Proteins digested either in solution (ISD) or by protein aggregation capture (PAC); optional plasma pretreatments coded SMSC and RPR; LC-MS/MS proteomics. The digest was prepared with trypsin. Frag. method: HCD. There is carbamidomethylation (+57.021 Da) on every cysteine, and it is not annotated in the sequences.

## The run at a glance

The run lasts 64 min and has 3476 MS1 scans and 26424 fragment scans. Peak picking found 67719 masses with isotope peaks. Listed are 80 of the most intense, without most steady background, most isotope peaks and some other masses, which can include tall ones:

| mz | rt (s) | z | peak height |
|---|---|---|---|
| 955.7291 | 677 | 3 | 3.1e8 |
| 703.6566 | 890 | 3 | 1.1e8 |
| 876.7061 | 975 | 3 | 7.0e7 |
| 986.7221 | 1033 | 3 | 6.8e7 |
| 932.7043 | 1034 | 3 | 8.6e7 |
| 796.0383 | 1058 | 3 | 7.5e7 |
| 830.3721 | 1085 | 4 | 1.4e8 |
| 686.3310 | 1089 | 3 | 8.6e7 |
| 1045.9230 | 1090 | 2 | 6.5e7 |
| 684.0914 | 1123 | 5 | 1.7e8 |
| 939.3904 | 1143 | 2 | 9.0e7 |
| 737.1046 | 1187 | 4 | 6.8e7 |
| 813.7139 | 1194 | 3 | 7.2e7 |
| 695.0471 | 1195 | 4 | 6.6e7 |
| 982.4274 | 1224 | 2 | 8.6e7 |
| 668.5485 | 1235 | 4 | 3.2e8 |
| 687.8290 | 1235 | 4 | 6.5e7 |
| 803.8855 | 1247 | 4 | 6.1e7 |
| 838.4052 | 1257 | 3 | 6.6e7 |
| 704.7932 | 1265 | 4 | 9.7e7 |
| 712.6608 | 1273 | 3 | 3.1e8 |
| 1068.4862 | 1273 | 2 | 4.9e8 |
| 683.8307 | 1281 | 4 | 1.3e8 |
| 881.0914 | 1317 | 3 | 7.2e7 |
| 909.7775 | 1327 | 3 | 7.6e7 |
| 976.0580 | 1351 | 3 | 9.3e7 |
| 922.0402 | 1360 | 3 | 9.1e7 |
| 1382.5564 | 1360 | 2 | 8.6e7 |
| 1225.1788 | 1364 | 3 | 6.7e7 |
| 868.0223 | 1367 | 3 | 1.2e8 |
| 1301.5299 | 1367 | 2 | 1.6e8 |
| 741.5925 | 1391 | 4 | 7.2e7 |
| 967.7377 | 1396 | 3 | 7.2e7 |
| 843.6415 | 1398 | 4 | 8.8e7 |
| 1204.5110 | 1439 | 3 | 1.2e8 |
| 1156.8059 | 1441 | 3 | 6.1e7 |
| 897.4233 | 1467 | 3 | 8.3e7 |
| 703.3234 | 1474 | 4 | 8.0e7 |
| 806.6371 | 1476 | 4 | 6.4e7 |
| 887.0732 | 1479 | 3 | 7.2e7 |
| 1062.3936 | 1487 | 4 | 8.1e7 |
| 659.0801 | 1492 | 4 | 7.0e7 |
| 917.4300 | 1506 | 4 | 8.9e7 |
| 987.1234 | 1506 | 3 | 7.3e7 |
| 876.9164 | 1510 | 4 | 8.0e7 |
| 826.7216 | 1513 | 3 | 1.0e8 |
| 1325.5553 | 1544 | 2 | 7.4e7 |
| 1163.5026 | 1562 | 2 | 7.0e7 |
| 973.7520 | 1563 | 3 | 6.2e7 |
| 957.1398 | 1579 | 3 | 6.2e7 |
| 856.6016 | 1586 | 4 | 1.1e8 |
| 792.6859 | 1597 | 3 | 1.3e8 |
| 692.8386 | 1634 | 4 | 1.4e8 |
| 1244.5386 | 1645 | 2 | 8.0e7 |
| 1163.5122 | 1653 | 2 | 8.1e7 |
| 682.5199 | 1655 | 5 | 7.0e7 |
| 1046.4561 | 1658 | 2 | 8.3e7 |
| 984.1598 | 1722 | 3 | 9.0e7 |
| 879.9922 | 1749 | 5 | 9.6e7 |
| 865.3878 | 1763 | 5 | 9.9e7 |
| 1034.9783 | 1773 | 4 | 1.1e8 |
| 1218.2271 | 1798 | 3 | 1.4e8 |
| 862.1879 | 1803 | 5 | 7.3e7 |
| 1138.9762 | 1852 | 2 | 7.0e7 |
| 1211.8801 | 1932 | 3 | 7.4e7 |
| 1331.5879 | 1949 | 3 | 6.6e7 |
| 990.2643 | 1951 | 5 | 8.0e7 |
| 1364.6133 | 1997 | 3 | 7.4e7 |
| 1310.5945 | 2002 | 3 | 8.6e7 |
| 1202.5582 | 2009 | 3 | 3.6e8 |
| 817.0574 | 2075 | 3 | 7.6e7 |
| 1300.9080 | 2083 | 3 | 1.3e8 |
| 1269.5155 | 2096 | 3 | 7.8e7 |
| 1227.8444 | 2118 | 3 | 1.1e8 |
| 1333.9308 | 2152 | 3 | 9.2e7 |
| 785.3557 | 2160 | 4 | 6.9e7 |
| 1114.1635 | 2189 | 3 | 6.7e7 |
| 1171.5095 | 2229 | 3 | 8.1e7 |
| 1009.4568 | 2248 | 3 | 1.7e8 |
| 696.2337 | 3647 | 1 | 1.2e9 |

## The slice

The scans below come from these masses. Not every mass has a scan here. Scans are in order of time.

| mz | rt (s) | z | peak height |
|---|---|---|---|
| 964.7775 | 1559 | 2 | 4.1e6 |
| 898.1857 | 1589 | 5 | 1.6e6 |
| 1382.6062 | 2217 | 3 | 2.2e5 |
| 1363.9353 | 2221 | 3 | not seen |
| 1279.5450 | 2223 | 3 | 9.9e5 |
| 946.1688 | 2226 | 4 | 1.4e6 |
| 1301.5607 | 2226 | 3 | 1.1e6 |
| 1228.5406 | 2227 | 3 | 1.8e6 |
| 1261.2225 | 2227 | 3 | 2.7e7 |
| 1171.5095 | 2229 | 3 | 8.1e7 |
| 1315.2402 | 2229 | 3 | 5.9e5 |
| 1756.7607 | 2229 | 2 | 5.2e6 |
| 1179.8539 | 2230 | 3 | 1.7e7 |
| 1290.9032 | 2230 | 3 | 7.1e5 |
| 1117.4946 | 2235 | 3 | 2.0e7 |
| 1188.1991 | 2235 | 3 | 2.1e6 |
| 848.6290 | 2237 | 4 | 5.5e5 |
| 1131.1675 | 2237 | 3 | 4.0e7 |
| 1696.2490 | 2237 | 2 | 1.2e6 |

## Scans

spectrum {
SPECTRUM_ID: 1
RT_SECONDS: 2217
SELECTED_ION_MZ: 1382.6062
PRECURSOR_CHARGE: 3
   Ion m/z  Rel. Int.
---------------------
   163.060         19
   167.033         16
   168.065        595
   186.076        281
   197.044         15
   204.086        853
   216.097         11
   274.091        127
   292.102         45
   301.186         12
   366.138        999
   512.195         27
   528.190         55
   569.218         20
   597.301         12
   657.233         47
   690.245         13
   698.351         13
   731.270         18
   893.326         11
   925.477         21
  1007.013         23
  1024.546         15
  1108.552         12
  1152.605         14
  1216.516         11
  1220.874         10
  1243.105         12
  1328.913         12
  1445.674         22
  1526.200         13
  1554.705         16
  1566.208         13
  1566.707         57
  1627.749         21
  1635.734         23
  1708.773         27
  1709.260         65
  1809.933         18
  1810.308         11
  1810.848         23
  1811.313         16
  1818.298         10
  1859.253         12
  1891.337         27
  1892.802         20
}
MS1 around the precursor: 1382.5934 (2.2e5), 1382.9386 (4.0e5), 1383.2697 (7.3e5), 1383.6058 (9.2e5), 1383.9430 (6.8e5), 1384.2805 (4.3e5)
Matches:
* LNDTTLQVLNTWYTK with an N-glycan of about 2335 Da, composition not settled, taking the precursor as the M+1 isotope peak (good)
Ions assigned: HexHexNAc oxonium at 366.14; HexNAc oxonium at 204.09; HexNAc-2H2O oxonium at 168.07; HexNAc-H2O oxonium at 186.08; NeuAc-H2O oxonium at 274.09; Hex2HexNAc oxonium at 528.19; HexHexNAcNeuAc oxonium at 657.23; NeuAc oxonium at 292.10; HexHexNAcFuc oxonium at 512.20; Y1^2 at 1007.01; y7 at 925.48; Y0 at 1809.93; y8 at 1024.55; y9 at 1152.61; y5 at 698.35; Y2^2 at 1108.55; y4 at 597.30; int. NT at 216.10

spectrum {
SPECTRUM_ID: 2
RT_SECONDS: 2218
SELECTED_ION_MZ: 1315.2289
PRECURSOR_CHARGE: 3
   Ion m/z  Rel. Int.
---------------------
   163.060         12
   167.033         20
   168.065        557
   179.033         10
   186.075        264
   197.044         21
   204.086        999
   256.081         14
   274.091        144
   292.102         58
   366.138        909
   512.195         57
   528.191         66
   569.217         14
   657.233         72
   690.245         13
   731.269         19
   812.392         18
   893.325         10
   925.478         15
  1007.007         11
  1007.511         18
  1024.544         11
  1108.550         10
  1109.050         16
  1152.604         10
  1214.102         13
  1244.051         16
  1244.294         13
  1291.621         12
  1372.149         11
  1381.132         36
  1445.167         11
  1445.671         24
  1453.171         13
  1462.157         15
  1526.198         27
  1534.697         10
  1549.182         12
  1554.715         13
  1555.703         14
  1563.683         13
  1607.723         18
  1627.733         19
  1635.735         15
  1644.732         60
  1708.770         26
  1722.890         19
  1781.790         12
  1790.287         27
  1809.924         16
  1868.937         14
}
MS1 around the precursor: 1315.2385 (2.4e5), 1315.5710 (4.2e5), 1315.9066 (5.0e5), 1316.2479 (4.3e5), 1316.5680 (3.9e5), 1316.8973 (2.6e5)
Matches:
* LNDTTLQVLNTWYTK plus an N-glycan near 2134 Da; its composition is open (good)
Ions assigned: HexNAc oxonium at 204.09; HexHexNAc oxonium at 366.14; HexNAc-2H2O oxonium at 168.07; HexNAc-H2O oxonium at 186.08; Hex2HexNAc oxonium at 528.19; HexHexNAcFuc oxonium at 512.20; y8-NH3 at 1007.51; y6 at 812.39; Y2^2 isotope at 1109.05; Y0 at 1809.92; y7 at 925.48; Y1^2 at 1007.01; y8 at 1024.54; Y2^2 at 1108.55; y9 at 1152.60

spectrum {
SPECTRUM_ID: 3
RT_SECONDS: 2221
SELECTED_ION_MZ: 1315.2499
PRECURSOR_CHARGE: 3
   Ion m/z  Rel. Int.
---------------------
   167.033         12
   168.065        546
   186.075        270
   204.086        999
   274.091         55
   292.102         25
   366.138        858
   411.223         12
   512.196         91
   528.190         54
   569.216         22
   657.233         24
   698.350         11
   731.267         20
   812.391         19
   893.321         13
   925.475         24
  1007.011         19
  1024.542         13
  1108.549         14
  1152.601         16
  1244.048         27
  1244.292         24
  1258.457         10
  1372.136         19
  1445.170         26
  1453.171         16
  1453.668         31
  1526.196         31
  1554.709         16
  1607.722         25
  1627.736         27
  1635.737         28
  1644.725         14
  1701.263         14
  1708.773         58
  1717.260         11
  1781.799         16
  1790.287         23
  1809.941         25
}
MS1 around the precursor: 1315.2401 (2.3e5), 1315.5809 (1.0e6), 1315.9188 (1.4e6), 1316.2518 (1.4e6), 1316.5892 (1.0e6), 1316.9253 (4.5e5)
Matches:
* LNDTTLQVLNTWYTK with an N-glycan of about 2134 Da, composition not settled (good)
Ions assigned: HexNAc oxonium at 204.09; HexHexNAc oxonium at 366.14; HexNAc-2H2O oxonium at 168.07; HexNAc-H2O oxonium at 186.08; HexHexNAcFuc oxonium at 512.20; Hex2HexNAc oxonium at 528.19; Y0 at 1809.94; y7 at 925.48; y6 at 812.39; Y1^2 at 1007.01; y9 at 1152.60; Y2^2 at 1108.55; y8 at 1024.54; y3 at 411.22; y5 at 698.35

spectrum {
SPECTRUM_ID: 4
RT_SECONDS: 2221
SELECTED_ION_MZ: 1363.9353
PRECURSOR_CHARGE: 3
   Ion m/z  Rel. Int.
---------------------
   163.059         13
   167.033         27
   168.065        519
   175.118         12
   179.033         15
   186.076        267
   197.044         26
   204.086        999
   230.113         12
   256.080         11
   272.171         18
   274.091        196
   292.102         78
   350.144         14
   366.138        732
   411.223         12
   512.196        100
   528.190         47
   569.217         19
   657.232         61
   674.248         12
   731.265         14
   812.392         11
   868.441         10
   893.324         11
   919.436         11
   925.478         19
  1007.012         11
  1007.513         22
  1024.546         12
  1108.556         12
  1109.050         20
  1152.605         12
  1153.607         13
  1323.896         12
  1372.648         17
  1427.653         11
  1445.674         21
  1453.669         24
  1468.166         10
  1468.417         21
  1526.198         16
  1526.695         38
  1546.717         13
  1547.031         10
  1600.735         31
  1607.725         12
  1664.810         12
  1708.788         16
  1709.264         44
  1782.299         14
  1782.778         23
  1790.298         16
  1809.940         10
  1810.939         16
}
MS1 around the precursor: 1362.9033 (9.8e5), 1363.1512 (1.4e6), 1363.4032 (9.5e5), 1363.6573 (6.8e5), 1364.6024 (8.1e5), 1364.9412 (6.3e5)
Matches:
* LNDTTLQVLNTWYTK plus an N-glycan near 2280 Da; its composition is open (good)
Ions assigned: HexNAc oxonium at 204.09; HexHexNAc oxonium at 366.14; HexNAc-2H2O oxonium at 168.07; HexNAc-H2O oxonium at 186.08; HexHexNAcFuc oxonium at 512.20; Hex2HexNAc oxonium at 528.19; y8-NH3 at 1007.51; Y2^2 isotope at 1109.05; y7 at 925.48; Y0 isotope at 1810.94; y9 isotope at 1153.61; Y2^2 at 1108.56; y8 at 1024.55; y3 at 411.22; y9 at 1152.61; Y1^2 at 1007.01; y6 at 812.39; b8-NH3 at 868.44; Y0 at 1809.94

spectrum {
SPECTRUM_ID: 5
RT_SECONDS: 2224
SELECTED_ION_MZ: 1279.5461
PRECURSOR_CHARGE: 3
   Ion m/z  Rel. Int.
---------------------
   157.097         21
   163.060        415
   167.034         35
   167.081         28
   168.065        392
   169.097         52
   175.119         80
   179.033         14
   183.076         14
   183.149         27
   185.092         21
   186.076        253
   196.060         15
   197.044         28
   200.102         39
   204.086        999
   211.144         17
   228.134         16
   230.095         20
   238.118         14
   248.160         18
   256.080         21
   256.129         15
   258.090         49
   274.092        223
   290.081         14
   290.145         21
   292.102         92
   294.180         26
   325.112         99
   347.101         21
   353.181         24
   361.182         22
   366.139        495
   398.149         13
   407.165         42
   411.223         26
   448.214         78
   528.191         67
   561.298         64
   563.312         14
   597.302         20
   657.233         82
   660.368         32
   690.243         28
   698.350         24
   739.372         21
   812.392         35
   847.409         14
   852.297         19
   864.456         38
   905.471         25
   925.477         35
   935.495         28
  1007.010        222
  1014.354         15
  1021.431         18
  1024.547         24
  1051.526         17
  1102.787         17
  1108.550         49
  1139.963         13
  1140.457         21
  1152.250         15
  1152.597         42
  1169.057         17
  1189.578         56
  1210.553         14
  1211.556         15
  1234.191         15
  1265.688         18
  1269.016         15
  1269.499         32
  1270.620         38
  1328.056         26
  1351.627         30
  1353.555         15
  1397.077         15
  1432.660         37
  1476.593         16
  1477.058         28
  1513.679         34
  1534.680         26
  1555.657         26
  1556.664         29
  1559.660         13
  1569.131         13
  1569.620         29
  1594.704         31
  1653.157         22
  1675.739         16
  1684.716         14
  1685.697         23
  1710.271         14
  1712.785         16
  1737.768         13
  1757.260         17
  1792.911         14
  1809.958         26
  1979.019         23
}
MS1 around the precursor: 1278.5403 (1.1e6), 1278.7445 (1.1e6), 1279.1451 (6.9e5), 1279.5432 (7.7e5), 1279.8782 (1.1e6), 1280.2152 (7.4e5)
Matches:
* LNDTTLQVLNTWYTK carrying about 2027 Da of N-glycan of unsettled composition (good)
Ions assigned: HexNAc oxonium at 204.09; HexHexNAc oxonium at 366.14; HexNAc-2H2O oxonium at 168.07; HexNAc-H2O oxonium at 186.08; Y1^2 at 1007.01; Hex2HexNAc oxonium at 528.19; Y3^2 at 1189.58; Y2^2 at 1108.55; y9 at 1152.60; y7 at 925.48; y6 at 812.39; Y5^2 at 1351.63; y3 at 411.22; Y0^2 at 905.47; y5 at 698.35; y8 at 1024.55; Y2^3 at 739.37; y4 at 597.30; y2 at 248.16; y10 at 1265.69; b2 at 228.13; Y4^3 at 847.41

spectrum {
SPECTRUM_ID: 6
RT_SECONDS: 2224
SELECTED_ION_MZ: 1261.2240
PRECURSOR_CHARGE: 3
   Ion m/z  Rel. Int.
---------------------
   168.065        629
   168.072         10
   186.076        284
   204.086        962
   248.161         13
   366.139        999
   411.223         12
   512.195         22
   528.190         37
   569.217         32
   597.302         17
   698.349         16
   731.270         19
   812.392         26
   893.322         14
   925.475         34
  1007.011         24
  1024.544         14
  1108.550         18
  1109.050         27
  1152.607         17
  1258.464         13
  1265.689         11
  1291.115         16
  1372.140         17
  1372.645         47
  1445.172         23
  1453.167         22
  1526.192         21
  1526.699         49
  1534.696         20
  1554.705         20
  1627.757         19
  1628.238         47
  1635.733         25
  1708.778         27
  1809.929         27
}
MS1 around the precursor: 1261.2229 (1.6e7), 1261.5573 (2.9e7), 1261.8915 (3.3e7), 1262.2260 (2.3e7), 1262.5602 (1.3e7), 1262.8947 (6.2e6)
Matches:
* LN[+1971.7189]DTTLQVLNTWYTK (good)
Ions assigned: HexHexNAc oxonium at 366.14; HexNAc oxonium at 204.09; HexNAc-2H2O oxonium at 168.07; HexNAc-H2O oxonium at 186.08; Hex2HexNAc oxonium at 528.19; y7 at 925.48; Y2^2 isotope at 1109.05; Y0 at 1809.93; y6 at 812.39; Y1^2 at 1007.01; HexHexNAcFuc oxonium at 512.20; Y2^2 at 1108.55; y9 at 1152.61; y4 at 597.30; y5 at 698.35; y8 at 1024.54; y2 at 248.16; y3 at 411.22; y10 at 1265.69

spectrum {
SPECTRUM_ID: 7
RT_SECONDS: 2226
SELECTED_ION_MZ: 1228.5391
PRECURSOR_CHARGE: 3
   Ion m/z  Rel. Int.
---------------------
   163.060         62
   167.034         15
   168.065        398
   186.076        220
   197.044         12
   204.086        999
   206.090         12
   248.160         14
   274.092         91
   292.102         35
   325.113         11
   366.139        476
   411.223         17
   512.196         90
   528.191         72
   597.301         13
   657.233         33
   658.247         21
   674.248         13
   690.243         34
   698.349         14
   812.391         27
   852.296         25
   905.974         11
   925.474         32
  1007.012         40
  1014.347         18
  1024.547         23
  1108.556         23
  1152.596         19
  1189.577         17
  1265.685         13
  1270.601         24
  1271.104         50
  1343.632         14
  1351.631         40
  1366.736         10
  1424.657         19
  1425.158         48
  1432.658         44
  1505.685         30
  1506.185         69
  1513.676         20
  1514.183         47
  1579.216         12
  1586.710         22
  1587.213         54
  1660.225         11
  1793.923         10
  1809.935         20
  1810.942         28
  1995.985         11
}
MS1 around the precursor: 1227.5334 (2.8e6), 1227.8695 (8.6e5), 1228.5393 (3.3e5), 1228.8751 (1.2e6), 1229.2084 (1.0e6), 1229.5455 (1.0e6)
Matches:
* LNDTTLQVLNTWYTK, glycosylated (about 1874 Da of glycan, composition uncertain) (good)
Ions assigned: HexNAc oxonium at 204.09; HexHexNAc oxonium at 366.14; HexNAc-2H2O oxonium at 168.07; HexNAc-H2O oxonium at 186.08; HexHexNAcFuc oxonium at 512.20; Hex2HexNAc oxonium at 528.19; Y4^2 isotope at 1271.10; Y1^2 at 1007.01; Y5^2 at 1351.63; y7 at 925.47; Y0 isotope at 1810.94; y6 at 812.39; Y4^2 at 1270.60; Y2^2 at 1108.56; y8 at 1024.55; Y0 at 1809.94; y9 at 1152.60; y3 at 411.22; Y3^2 at 1189.58; y5 at 698.35; y2 at 248.16; y4 at 597.30; y10 at 1265.69; y11 at 1366.74

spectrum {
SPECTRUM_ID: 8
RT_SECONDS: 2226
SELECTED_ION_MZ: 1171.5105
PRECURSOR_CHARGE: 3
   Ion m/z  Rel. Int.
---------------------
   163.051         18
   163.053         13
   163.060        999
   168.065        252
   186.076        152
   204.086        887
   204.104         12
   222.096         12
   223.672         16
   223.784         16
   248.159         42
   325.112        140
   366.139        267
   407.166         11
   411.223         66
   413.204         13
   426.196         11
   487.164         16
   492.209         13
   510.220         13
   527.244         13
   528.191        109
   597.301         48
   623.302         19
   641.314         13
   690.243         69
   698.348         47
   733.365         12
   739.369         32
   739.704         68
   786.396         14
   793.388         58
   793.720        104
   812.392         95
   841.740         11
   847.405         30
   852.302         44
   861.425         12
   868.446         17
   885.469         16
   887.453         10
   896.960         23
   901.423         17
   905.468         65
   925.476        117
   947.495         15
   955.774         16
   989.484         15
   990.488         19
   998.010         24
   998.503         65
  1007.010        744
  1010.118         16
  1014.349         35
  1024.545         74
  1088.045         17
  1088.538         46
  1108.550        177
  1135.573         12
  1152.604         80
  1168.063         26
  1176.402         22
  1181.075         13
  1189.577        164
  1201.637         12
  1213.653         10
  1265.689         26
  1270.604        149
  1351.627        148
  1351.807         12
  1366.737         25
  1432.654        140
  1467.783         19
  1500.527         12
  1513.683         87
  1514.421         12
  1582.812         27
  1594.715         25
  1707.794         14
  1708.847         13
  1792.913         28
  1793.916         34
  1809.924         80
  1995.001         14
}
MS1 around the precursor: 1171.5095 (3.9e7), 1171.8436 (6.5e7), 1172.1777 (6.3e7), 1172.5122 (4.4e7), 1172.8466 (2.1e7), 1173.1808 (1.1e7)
Matches:
* LN[+1702.5813]DTTLQVLNTWYTK (good)
Ions assigned: HexNAc oxonium at 204.09; Y1^2 at 1007.01; HexHexNAc oxonium at 366.14; HexNAc-2H2O oxonium at 168.07; Y2^2 at 1108.55; Y3^2 at 1189.58; HexNAc-H2O oxonium at 186.08; Y4^2 at 1270.60; Y5^2 at 1351.63; y7 at 925.48; Hex2HexNAc oxonium at 528.19; Y3^3 isotope at 793.72; y6 at 812.39; y9 at 1152.60; Y0 at 1809.92; y8 at 1024.55; Y2^3 isotope at 739.70; y3 at 411.22; Y0^2 at 905.47; Y3^3 at 793.39; y4 at 597.30; y5 at 698.35; y2 at 248.16; Y2^3 at 739.37; Y4^3 at 847.41; y13 at 1582.81; y10 at 1265.69; y11 at 1366.74; y12 at 1467.78; Y5^3 at 901.42; b8-NH3 at 868.45; b8 at 885.47; b7 at 786.40; b5-H2O at 527.24; b6-NH3 at 641.31; y9-NH3 at 1135.57; b4-H2O at 426.20

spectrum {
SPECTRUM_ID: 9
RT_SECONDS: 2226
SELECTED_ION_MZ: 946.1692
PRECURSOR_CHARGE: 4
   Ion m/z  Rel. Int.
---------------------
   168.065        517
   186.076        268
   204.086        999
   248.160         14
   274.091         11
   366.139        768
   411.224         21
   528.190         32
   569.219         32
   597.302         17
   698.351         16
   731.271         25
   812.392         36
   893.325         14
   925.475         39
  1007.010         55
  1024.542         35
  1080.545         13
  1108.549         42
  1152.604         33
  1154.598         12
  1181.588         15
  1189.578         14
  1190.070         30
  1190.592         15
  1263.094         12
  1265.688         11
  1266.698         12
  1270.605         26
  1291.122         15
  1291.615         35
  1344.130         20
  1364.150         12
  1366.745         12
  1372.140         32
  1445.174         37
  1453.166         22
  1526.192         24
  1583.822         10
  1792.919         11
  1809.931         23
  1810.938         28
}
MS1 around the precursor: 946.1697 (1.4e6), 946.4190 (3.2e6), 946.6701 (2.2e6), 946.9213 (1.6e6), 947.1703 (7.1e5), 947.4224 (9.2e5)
Matches:
* LNDTTLQVLNTWYTK plus an N-glycan near 1972 Da; its composition is open (good)
Ions assigned: HexNAc oxonium at 204.09; HexHexNAc oxonium at 366.14; HexNAc-2H2O oxonium at 168.07; HexNAc-H2O oxonium at 186.08; Y1^2 at 1007.01; Y2^2 at 1108.55; y7 at 925.48; y6 at 812.39; y8 at 1024.54; y9 at 1152.60; Hex2HexNAc oxonium at 528.19; Y3^2 isotope at 1190.07; Y0 isotope at 1810.94; Y4^2 at 1270.61; Y0 at 1809.93; y3 at 411.22; y4 at 597.30; y5 at 698.35; Y2+Fuc^2 at 1181.59; y2 at 248.16; Y3^2 at 1189.58; y10 isotope at 1266.70; y11 at 1366.75; y10 at 1265.69

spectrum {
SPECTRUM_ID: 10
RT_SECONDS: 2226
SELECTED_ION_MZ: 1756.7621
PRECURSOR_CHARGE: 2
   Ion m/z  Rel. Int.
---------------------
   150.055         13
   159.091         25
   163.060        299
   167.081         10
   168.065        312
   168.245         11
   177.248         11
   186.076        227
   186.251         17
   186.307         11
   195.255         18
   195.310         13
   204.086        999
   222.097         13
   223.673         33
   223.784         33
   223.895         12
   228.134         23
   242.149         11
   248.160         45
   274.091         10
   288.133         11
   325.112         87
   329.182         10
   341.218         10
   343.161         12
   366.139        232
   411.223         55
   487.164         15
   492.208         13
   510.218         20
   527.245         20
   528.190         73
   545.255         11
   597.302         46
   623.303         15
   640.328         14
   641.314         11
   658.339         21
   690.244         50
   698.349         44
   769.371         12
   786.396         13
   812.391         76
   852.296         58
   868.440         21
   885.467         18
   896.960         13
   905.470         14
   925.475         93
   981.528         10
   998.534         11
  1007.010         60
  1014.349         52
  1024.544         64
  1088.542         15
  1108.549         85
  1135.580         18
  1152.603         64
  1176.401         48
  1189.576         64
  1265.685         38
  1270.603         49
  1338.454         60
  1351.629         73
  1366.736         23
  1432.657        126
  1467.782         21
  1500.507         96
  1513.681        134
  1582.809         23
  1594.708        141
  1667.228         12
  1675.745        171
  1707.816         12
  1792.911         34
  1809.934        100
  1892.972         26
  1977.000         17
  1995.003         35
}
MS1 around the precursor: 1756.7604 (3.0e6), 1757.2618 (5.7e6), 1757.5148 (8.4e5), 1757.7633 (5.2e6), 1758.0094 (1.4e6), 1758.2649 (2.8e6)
Matches:
* LN[+1702.5813]DTTLQVLNTWYTK (good)
Ions assigned: HexNAc oxonium at 204.09; HexNAc-2H2O oxonium at 168.07; HexHexNAc oxonium at 366.14; HexNAc-H2O oxonium at 186.08; Y0 at 1809.93; y7 at 925.48; Y2^2 at 1108.55; y6 at 812.39; Hex2HexNAc oxonium at 528.19; Y5^2 at 1351.63; y9 at 1152.60; Y3^2 at 1189.58; y8 at 1024.54; Y1^2 at 1007.01; y3 at 411.22; Y4^2 at 1270.60; y4 at 597.30; y2 at 248.16; y5 at 698.35; y10 at 1265.69; immonium W at 159.09; y11 at 1366.74; y13 at 1582.81; b2 at 228.13; b6 at 658.34; b8-NH3 at 868.44; y12 at 1467.78; b5-H2O at 527.25; y9-NH3 at 1135.58; b8 at 885.47; Y0^2 at 905.47; b6-H2O at 640.33; b7 at 786.40; b3 at 343.16; b7-NH3 at 769.37; int. LQ at 242.15; b6-NH3 at 641.31; b5 at 545.26; int. TW at 288.13; int. LNT at 329.18; b9-NH3 at 981.53; int. LQV at 341.22

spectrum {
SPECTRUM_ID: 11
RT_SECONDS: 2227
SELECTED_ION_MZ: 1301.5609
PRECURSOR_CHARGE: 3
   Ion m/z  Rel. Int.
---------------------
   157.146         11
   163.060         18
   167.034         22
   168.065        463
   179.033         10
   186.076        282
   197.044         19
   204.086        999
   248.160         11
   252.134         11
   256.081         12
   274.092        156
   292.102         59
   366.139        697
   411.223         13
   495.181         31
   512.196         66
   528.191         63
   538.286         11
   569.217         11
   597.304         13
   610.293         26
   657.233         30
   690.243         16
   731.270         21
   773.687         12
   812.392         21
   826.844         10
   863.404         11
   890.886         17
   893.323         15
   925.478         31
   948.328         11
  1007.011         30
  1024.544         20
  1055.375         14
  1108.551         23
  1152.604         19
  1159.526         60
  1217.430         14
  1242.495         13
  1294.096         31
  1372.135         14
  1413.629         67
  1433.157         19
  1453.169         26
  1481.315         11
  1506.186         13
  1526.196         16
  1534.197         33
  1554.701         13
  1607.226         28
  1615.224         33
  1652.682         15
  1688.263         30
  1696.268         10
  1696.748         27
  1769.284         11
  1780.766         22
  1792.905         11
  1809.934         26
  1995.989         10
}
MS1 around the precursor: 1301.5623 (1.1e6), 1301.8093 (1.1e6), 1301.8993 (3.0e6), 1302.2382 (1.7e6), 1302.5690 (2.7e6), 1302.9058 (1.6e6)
Matches:
* LNDTTLQVLNTWYTK carrying about 2093 Da of N-glycan of unsettled composition (good)
Ions assigned: HexNAc oxonium at 204.09; HexHexNAc oxonium at 366.14; HexNAc-2H2O oxonium at 168.07; HexNAc-H2O oxonium at 186.08; HexHexNAcFuc oxonium at 512.20; Hex2HexNAc oxonium at 528.19; y7 at 925.48; Y1^2 at 1007.01; Y0 at 1809.93; Y2^2 at 1108.55; y6 at 812.39; y8 at 1024.54; y9 at 1152.60; y3 at 411.22; y4 at 597.30; y2 at 248.16

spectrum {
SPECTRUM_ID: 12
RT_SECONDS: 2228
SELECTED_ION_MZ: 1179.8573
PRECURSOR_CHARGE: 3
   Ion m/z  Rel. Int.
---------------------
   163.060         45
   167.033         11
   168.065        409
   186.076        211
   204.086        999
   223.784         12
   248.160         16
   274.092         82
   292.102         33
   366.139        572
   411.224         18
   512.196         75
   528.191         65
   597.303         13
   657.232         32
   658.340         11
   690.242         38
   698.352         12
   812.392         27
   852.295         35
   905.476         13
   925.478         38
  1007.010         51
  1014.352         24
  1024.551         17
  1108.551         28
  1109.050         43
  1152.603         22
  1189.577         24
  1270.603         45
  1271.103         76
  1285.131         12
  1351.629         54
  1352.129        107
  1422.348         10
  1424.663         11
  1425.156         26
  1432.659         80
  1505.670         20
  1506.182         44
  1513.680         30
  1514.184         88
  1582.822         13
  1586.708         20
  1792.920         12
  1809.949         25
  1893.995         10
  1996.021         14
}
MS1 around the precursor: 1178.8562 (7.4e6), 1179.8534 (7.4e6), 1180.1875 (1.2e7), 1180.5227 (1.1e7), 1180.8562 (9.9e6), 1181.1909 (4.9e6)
Matches:
* LNDTTLQVLNTWYTK plus an N-glycan near 1728 Da; its composition is open (good)
Ions assigned: HexNAc oxonium at 204.09; HexHexNAc oxonium at 366.14; HexNAc-2H2O oxonium at 168.07; HexNAc-H2O oxonium at 186.08; Y5^2 isotope at 1352.13; Y4^2 isotope at 1271.10; HexHexNAcFuc oxonium at 512.20; Hex2HexNAc oxonium at 528.19; Y5^2 at 1351.63; Y1^2 at 1007.01; Y4^2 at 1270.60; Y2^2 isotope at 1109.05; y7 at 925.48; Y2^2 at 1108.55; y6 at 812.39; Y0 at 1809.95; Y3^2 at 1189.58; y9 at 1152.60; y3 at 411.22; y8 at 1024.55; y2 at 248.16; y4 at 597.30; Y0^2 at 905.48; y13 at 1582.82; y5 at 698.35; b6 at 658.34

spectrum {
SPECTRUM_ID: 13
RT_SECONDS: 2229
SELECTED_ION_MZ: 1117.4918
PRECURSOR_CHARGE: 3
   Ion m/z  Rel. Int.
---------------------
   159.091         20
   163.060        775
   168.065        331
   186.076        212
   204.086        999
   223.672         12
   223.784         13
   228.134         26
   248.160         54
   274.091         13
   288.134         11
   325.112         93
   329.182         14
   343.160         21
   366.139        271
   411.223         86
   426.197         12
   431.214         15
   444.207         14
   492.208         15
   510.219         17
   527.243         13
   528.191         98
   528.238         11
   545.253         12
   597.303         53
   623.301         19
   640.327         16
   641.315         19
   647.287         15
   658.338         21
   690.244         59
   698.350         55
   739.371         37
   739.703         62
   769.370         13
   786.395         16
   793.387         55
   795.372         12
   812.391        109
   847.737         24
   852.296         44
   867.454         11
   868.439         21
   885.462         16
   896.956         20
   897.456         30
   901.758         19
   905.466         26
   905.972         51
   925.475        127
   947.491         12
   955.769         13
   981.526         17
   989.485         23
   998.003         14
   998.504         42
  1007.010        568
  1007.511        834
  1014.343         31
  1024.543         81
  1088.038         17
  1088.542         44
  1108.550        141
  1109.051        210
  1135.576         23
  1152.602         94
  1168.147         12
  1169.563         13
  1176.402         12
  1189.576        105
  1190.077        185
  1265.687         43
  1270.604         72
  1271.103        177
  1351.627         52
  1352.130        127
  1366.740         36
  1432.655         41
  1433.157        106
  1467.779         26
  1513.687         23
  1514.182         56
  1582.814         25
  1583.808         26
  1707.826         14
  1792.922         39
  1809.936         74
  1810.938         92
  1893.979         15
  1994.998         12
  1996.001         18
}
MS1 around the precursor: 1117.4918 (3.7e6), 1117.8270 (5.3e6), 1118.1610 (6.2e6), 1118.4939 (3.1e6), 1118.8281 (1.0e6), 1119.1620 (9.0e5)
Matches:
* LN[+1540.5285]DTTLQVLNTWYTK (good)
Ions assigned: HexNAc oxonium at 204.09; y8-NH3 at 1007.51; Y1^2 at 1007.01; HexNAc-2H2O oxonium at 168.07; HexHexNAc oxonium at 366.14; HexNAc-H2O oxonium at 186.08; Y2^2 isotope at 1109.05; Y3^2 isotope at 1190.08; Y4^2 isotope at 1271.10; Y2^2 at 1108.55; Y5^2 isotope at 1352.13; y7 at 925.48; y6 at 812.39; Y3^2 at 1189.58; Hex2HexNAc oxonium at 528.19; y9 at 1152.60; Y0 isotope at 1810.94; y3 at 411.22; y8 at 1024.54; Y0 at 1809.94; Y4^2 at 1270.60; Y2^3 isotope at 739.70; Y3^3 at 793.39; y5 at 698.35; y2 at 248.16; y4 at 597.30; Y5^2 at 1351.63; Y0^2 isotope at 905.97; y10 at 1265.69; Y2^3 at 739.37; y11 at 1366.74; y13 isotope at 1583.81; y12 at 1467.78; b2 at 228.13; Y0^2 at 905.47; y13 at 1582.81; y9-NH3 at 1135.58; b3 at 343.16; b8-NH3 at 868.44; b6 at 658.34; immonium W at 159.09; b6-NH3 at 641.32; b9-NH3 at 981.53; b7 at 786.40; b8 at 885.46; b6-H2O at 640.33; int. DTTL at 431.21; int. LNT at 329.18; b4 at 444.21; b7-NH3 at 769.37; b5-H2O at 527.24; y6-NH3 at 795.37; b5 at 545.25; b4-H2O at 426.20; b8-H2O at 867.45; int. TW at 288.13

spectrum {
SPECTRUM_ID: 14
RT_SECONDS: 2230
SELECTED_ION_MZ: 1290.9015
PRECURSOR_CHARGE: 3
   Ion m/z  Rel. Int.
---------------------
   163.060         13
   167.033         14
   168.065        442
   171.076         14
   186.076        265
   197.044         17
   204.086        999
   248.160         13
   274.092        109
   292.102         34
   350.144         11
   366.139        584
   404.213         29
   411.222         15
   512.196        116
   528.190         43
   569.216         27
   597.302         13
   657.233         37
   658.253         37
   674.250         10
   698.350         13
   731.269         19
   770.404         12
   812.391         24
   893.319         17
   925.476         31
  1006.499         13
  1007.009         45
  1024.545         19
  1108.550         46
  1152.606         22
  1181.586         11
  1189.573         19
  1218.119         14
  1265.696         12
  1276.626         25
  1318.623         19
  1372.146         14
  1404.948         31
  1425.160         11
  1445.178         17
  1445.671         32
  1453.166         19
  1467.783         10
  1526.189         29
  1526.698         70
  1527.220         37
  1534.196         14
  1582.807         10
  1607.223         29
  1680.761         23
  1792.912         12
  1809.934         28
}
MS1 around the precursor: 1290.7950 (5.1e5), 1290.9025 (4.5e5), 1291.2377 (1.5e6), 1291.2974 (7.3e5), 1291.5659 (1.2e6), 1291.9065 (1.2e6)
Matches:
* LN[+2059.7349]DTTLQVLNTWYTK at M+1 (good)
Ions assigned: HexNAc oxonium at 204.09; HexHexNAc oxonium at 366.14; HexNAc-2H2O oxonium at 168.07; HexNAc-H2O oxonium at 186.08; HexHexNAcFuc oxonium at 512.20; NeuAc-H2O oxonium at 274.09; Y2^2 at 1108.55; Y1^2 at 1007.01; Hex2HexNAc oxonium at 528.19; HexHexNAcNeuAc oxonium at 657.23; NeuAc oxonium at 292.10; y7 at 925.48; Y0 at 1809.93; y6 at 812.39; y9 at 1152.61; Y3^2 at 1189.57; y8 at 1024.55; y3 at 411.22; y4 at 597.30; y2 at 248.16; y5 at 698.35; y10 at 1265.70; Y2+Fuc^2 at 1181.59; y13 at 1582.81; y12 at 1467.78

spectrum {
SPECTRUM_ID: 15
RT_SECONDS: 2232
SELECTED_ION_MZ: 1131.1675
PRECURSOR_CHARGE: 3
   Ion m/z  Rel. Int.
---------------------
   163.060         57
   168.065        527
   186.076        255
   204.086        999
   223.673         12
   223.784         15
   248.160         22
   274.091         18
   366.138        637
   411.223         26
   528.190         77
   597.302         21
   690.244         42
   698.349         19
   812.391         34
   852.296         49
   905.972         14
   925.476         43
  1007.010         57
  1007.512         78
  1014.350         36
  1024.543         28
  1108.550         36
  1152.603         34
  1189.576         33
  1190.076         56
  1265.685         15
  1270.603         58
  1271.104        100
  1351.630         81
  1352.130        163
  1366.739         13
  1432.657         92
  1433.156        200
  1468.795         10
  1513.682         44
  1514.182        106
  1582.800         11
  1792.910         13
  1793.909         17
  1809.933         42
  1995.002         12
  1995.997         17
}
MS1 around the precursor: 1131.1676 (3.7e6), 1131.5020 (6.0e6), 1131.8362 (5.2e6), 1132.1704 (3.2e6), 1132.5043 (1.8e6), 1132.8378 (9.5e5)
Matches:
* LN[+1581.5551]DTTLQVLNTWYTK (good)
Ions assigned: HexNAc oxonium at 204.09; HexHexNAc oxonium at 366.14; HexNAc-2H2O oxonium at 168.07; HexNAc-H2O oxonium at 186.08; Y5^2 isotope at 1352.13; Y4^2 isotope at 1271.10; Y5^2 at 1351.63; y8-NH3 at 1007.51; Hex2HexNAc oxonium at 528.19; Y4^2 at 1270.60; Y1^2 at 1007.01; Y3^2 isotope at 1190.08; y7 at 925.48; Y0 at 1809.93; Y2^2 at 1108.55; y9 at 1152.60; y6 at 812.39; Y3^2 at 1189.58; y8 at 1024.54; y3 at 411.22; y2 at 248.16; y4 at 597.30; y5 at 698.35; y10 at 1265.69; y11 at 1366.74; y13 at 1582.80

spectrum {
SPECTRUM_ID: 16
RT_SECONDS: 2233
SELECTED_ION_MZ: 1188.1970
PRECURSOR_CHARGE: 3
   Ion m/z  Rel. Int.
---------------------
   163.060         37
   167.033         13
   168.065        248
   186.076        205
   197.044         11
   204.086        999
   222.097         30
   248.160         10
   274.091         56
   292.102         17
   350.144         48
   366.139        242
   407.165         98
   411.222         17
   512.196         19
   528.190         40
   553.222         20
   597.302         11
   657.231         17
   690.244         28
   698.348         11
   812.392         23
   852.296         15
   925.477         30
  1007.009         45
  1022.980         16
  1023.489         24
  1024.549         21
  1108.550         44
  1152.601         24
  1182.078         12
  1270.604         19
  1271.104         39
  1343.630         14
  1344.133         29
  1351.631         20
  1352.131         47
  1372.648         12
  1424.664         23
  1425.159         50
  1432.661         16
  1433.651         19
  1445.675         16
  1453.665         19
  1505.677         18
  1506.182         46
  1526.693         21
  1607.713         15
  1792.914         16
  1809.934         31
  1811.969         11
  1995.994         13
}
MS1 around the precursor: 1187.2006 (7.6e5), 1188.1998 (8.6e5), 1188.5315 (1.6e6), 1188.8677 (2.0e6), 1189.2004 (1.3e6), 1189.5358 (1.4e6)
Matches:
* LNDTTLQVLNTWYTK carrying about 1753 Da of N-glycan of unsettled composition (good)
Ions assigned: HexNAc oxonium at 204.09; HexNAc-2H2O oxonium at 168.07; HexHexNAc oxonium at 366.14; HexNAc-H2O oxonium at 186.08; Y5^2 isotope at 1352.13; Y1^2 at 1007.01; Y2^2 at 1108.55; Hex2HexNAc oxonium at 528.19; Y4^2 isotope at 1271.10; Y0 at 1809.93; y7 at 925.48; y9 at 1152.60; y6 at 812.39; y8 at 1024.55; Y5^2 at 1351.63; HexHexNAcFuc oxonium at 512.20; Y4^2 at 1270.60; y3 at 411.22; y5 at 698.35; y4 at 597.30; y2 at 248.16

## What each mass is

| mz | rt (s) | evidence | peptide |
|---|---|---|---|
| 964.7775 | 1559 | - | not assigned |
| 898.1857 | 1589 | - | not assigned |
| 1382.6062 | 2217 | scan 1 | LNDTTLQVLNTWYTK plus an N-glycan near 2335 Da; its composition is open, taking the precursor as the M+1 isotope peak |
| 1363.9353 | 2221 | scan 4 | LNDTTLQVLNTWYTK with an N-glycan of about 2280 Da, composition not settled |
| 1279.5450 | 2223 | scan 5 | LNDTTLQVLNTWYTK with an N-glycan of about 2027 Da, composition not settled |
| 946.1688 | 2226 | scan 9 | LNDTTLQVLNTWYTK with an N-glycan of about 1972 Da, composition not settled |
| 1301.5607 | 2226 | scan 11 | LNDTTLQVLNTWYTK plus an N-glycan near 2093 Da; its composition is open |
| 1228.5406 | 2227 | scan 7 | LNDTTLQVLNTWYTK plus an N-glycan near 1874 Da; its composition is open |
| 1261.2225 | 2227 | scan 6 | LN[+1971.7189]DTTLQVLNTWYTK |
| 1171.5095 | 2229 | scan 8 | LN[+1702.5813]DTTLQVLNTWYTK |
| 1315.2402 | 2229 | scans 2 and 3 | LNDTTLQVLNTWYTK with an N-glycan of about 2134 Da, composition not settled |
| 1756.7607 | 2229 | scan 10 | LN[+1702.5813]DTTLQVLNTWYTK |
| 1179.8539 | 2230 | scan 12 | LNDTTLQVLNTWYTK plus an N-glycan near 1728 Da; its composition is open |
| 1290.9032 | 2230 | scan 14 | LN[+2059.7349]DTTLQVLNTWYTK at M+1 |
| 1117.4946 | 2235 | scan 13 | LN[+1540.5285]DTTLQVLNTWYTK |
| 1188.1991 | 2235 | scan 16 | LNDTTLQVLNTWYTK, glycosylated (about 1753 Da of glycan, composition uncertain) |
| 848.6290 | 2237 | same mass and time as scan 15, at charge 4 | LN[+1581.5551]DTTLQVLNTWYTK |
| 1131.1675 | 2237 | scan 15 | LN[+1581.5551]DTTLQVLNTWYTK |
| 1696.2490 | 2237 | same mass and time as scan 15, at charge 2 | LN[+1581.5551]DTTLQVLNTWYTK |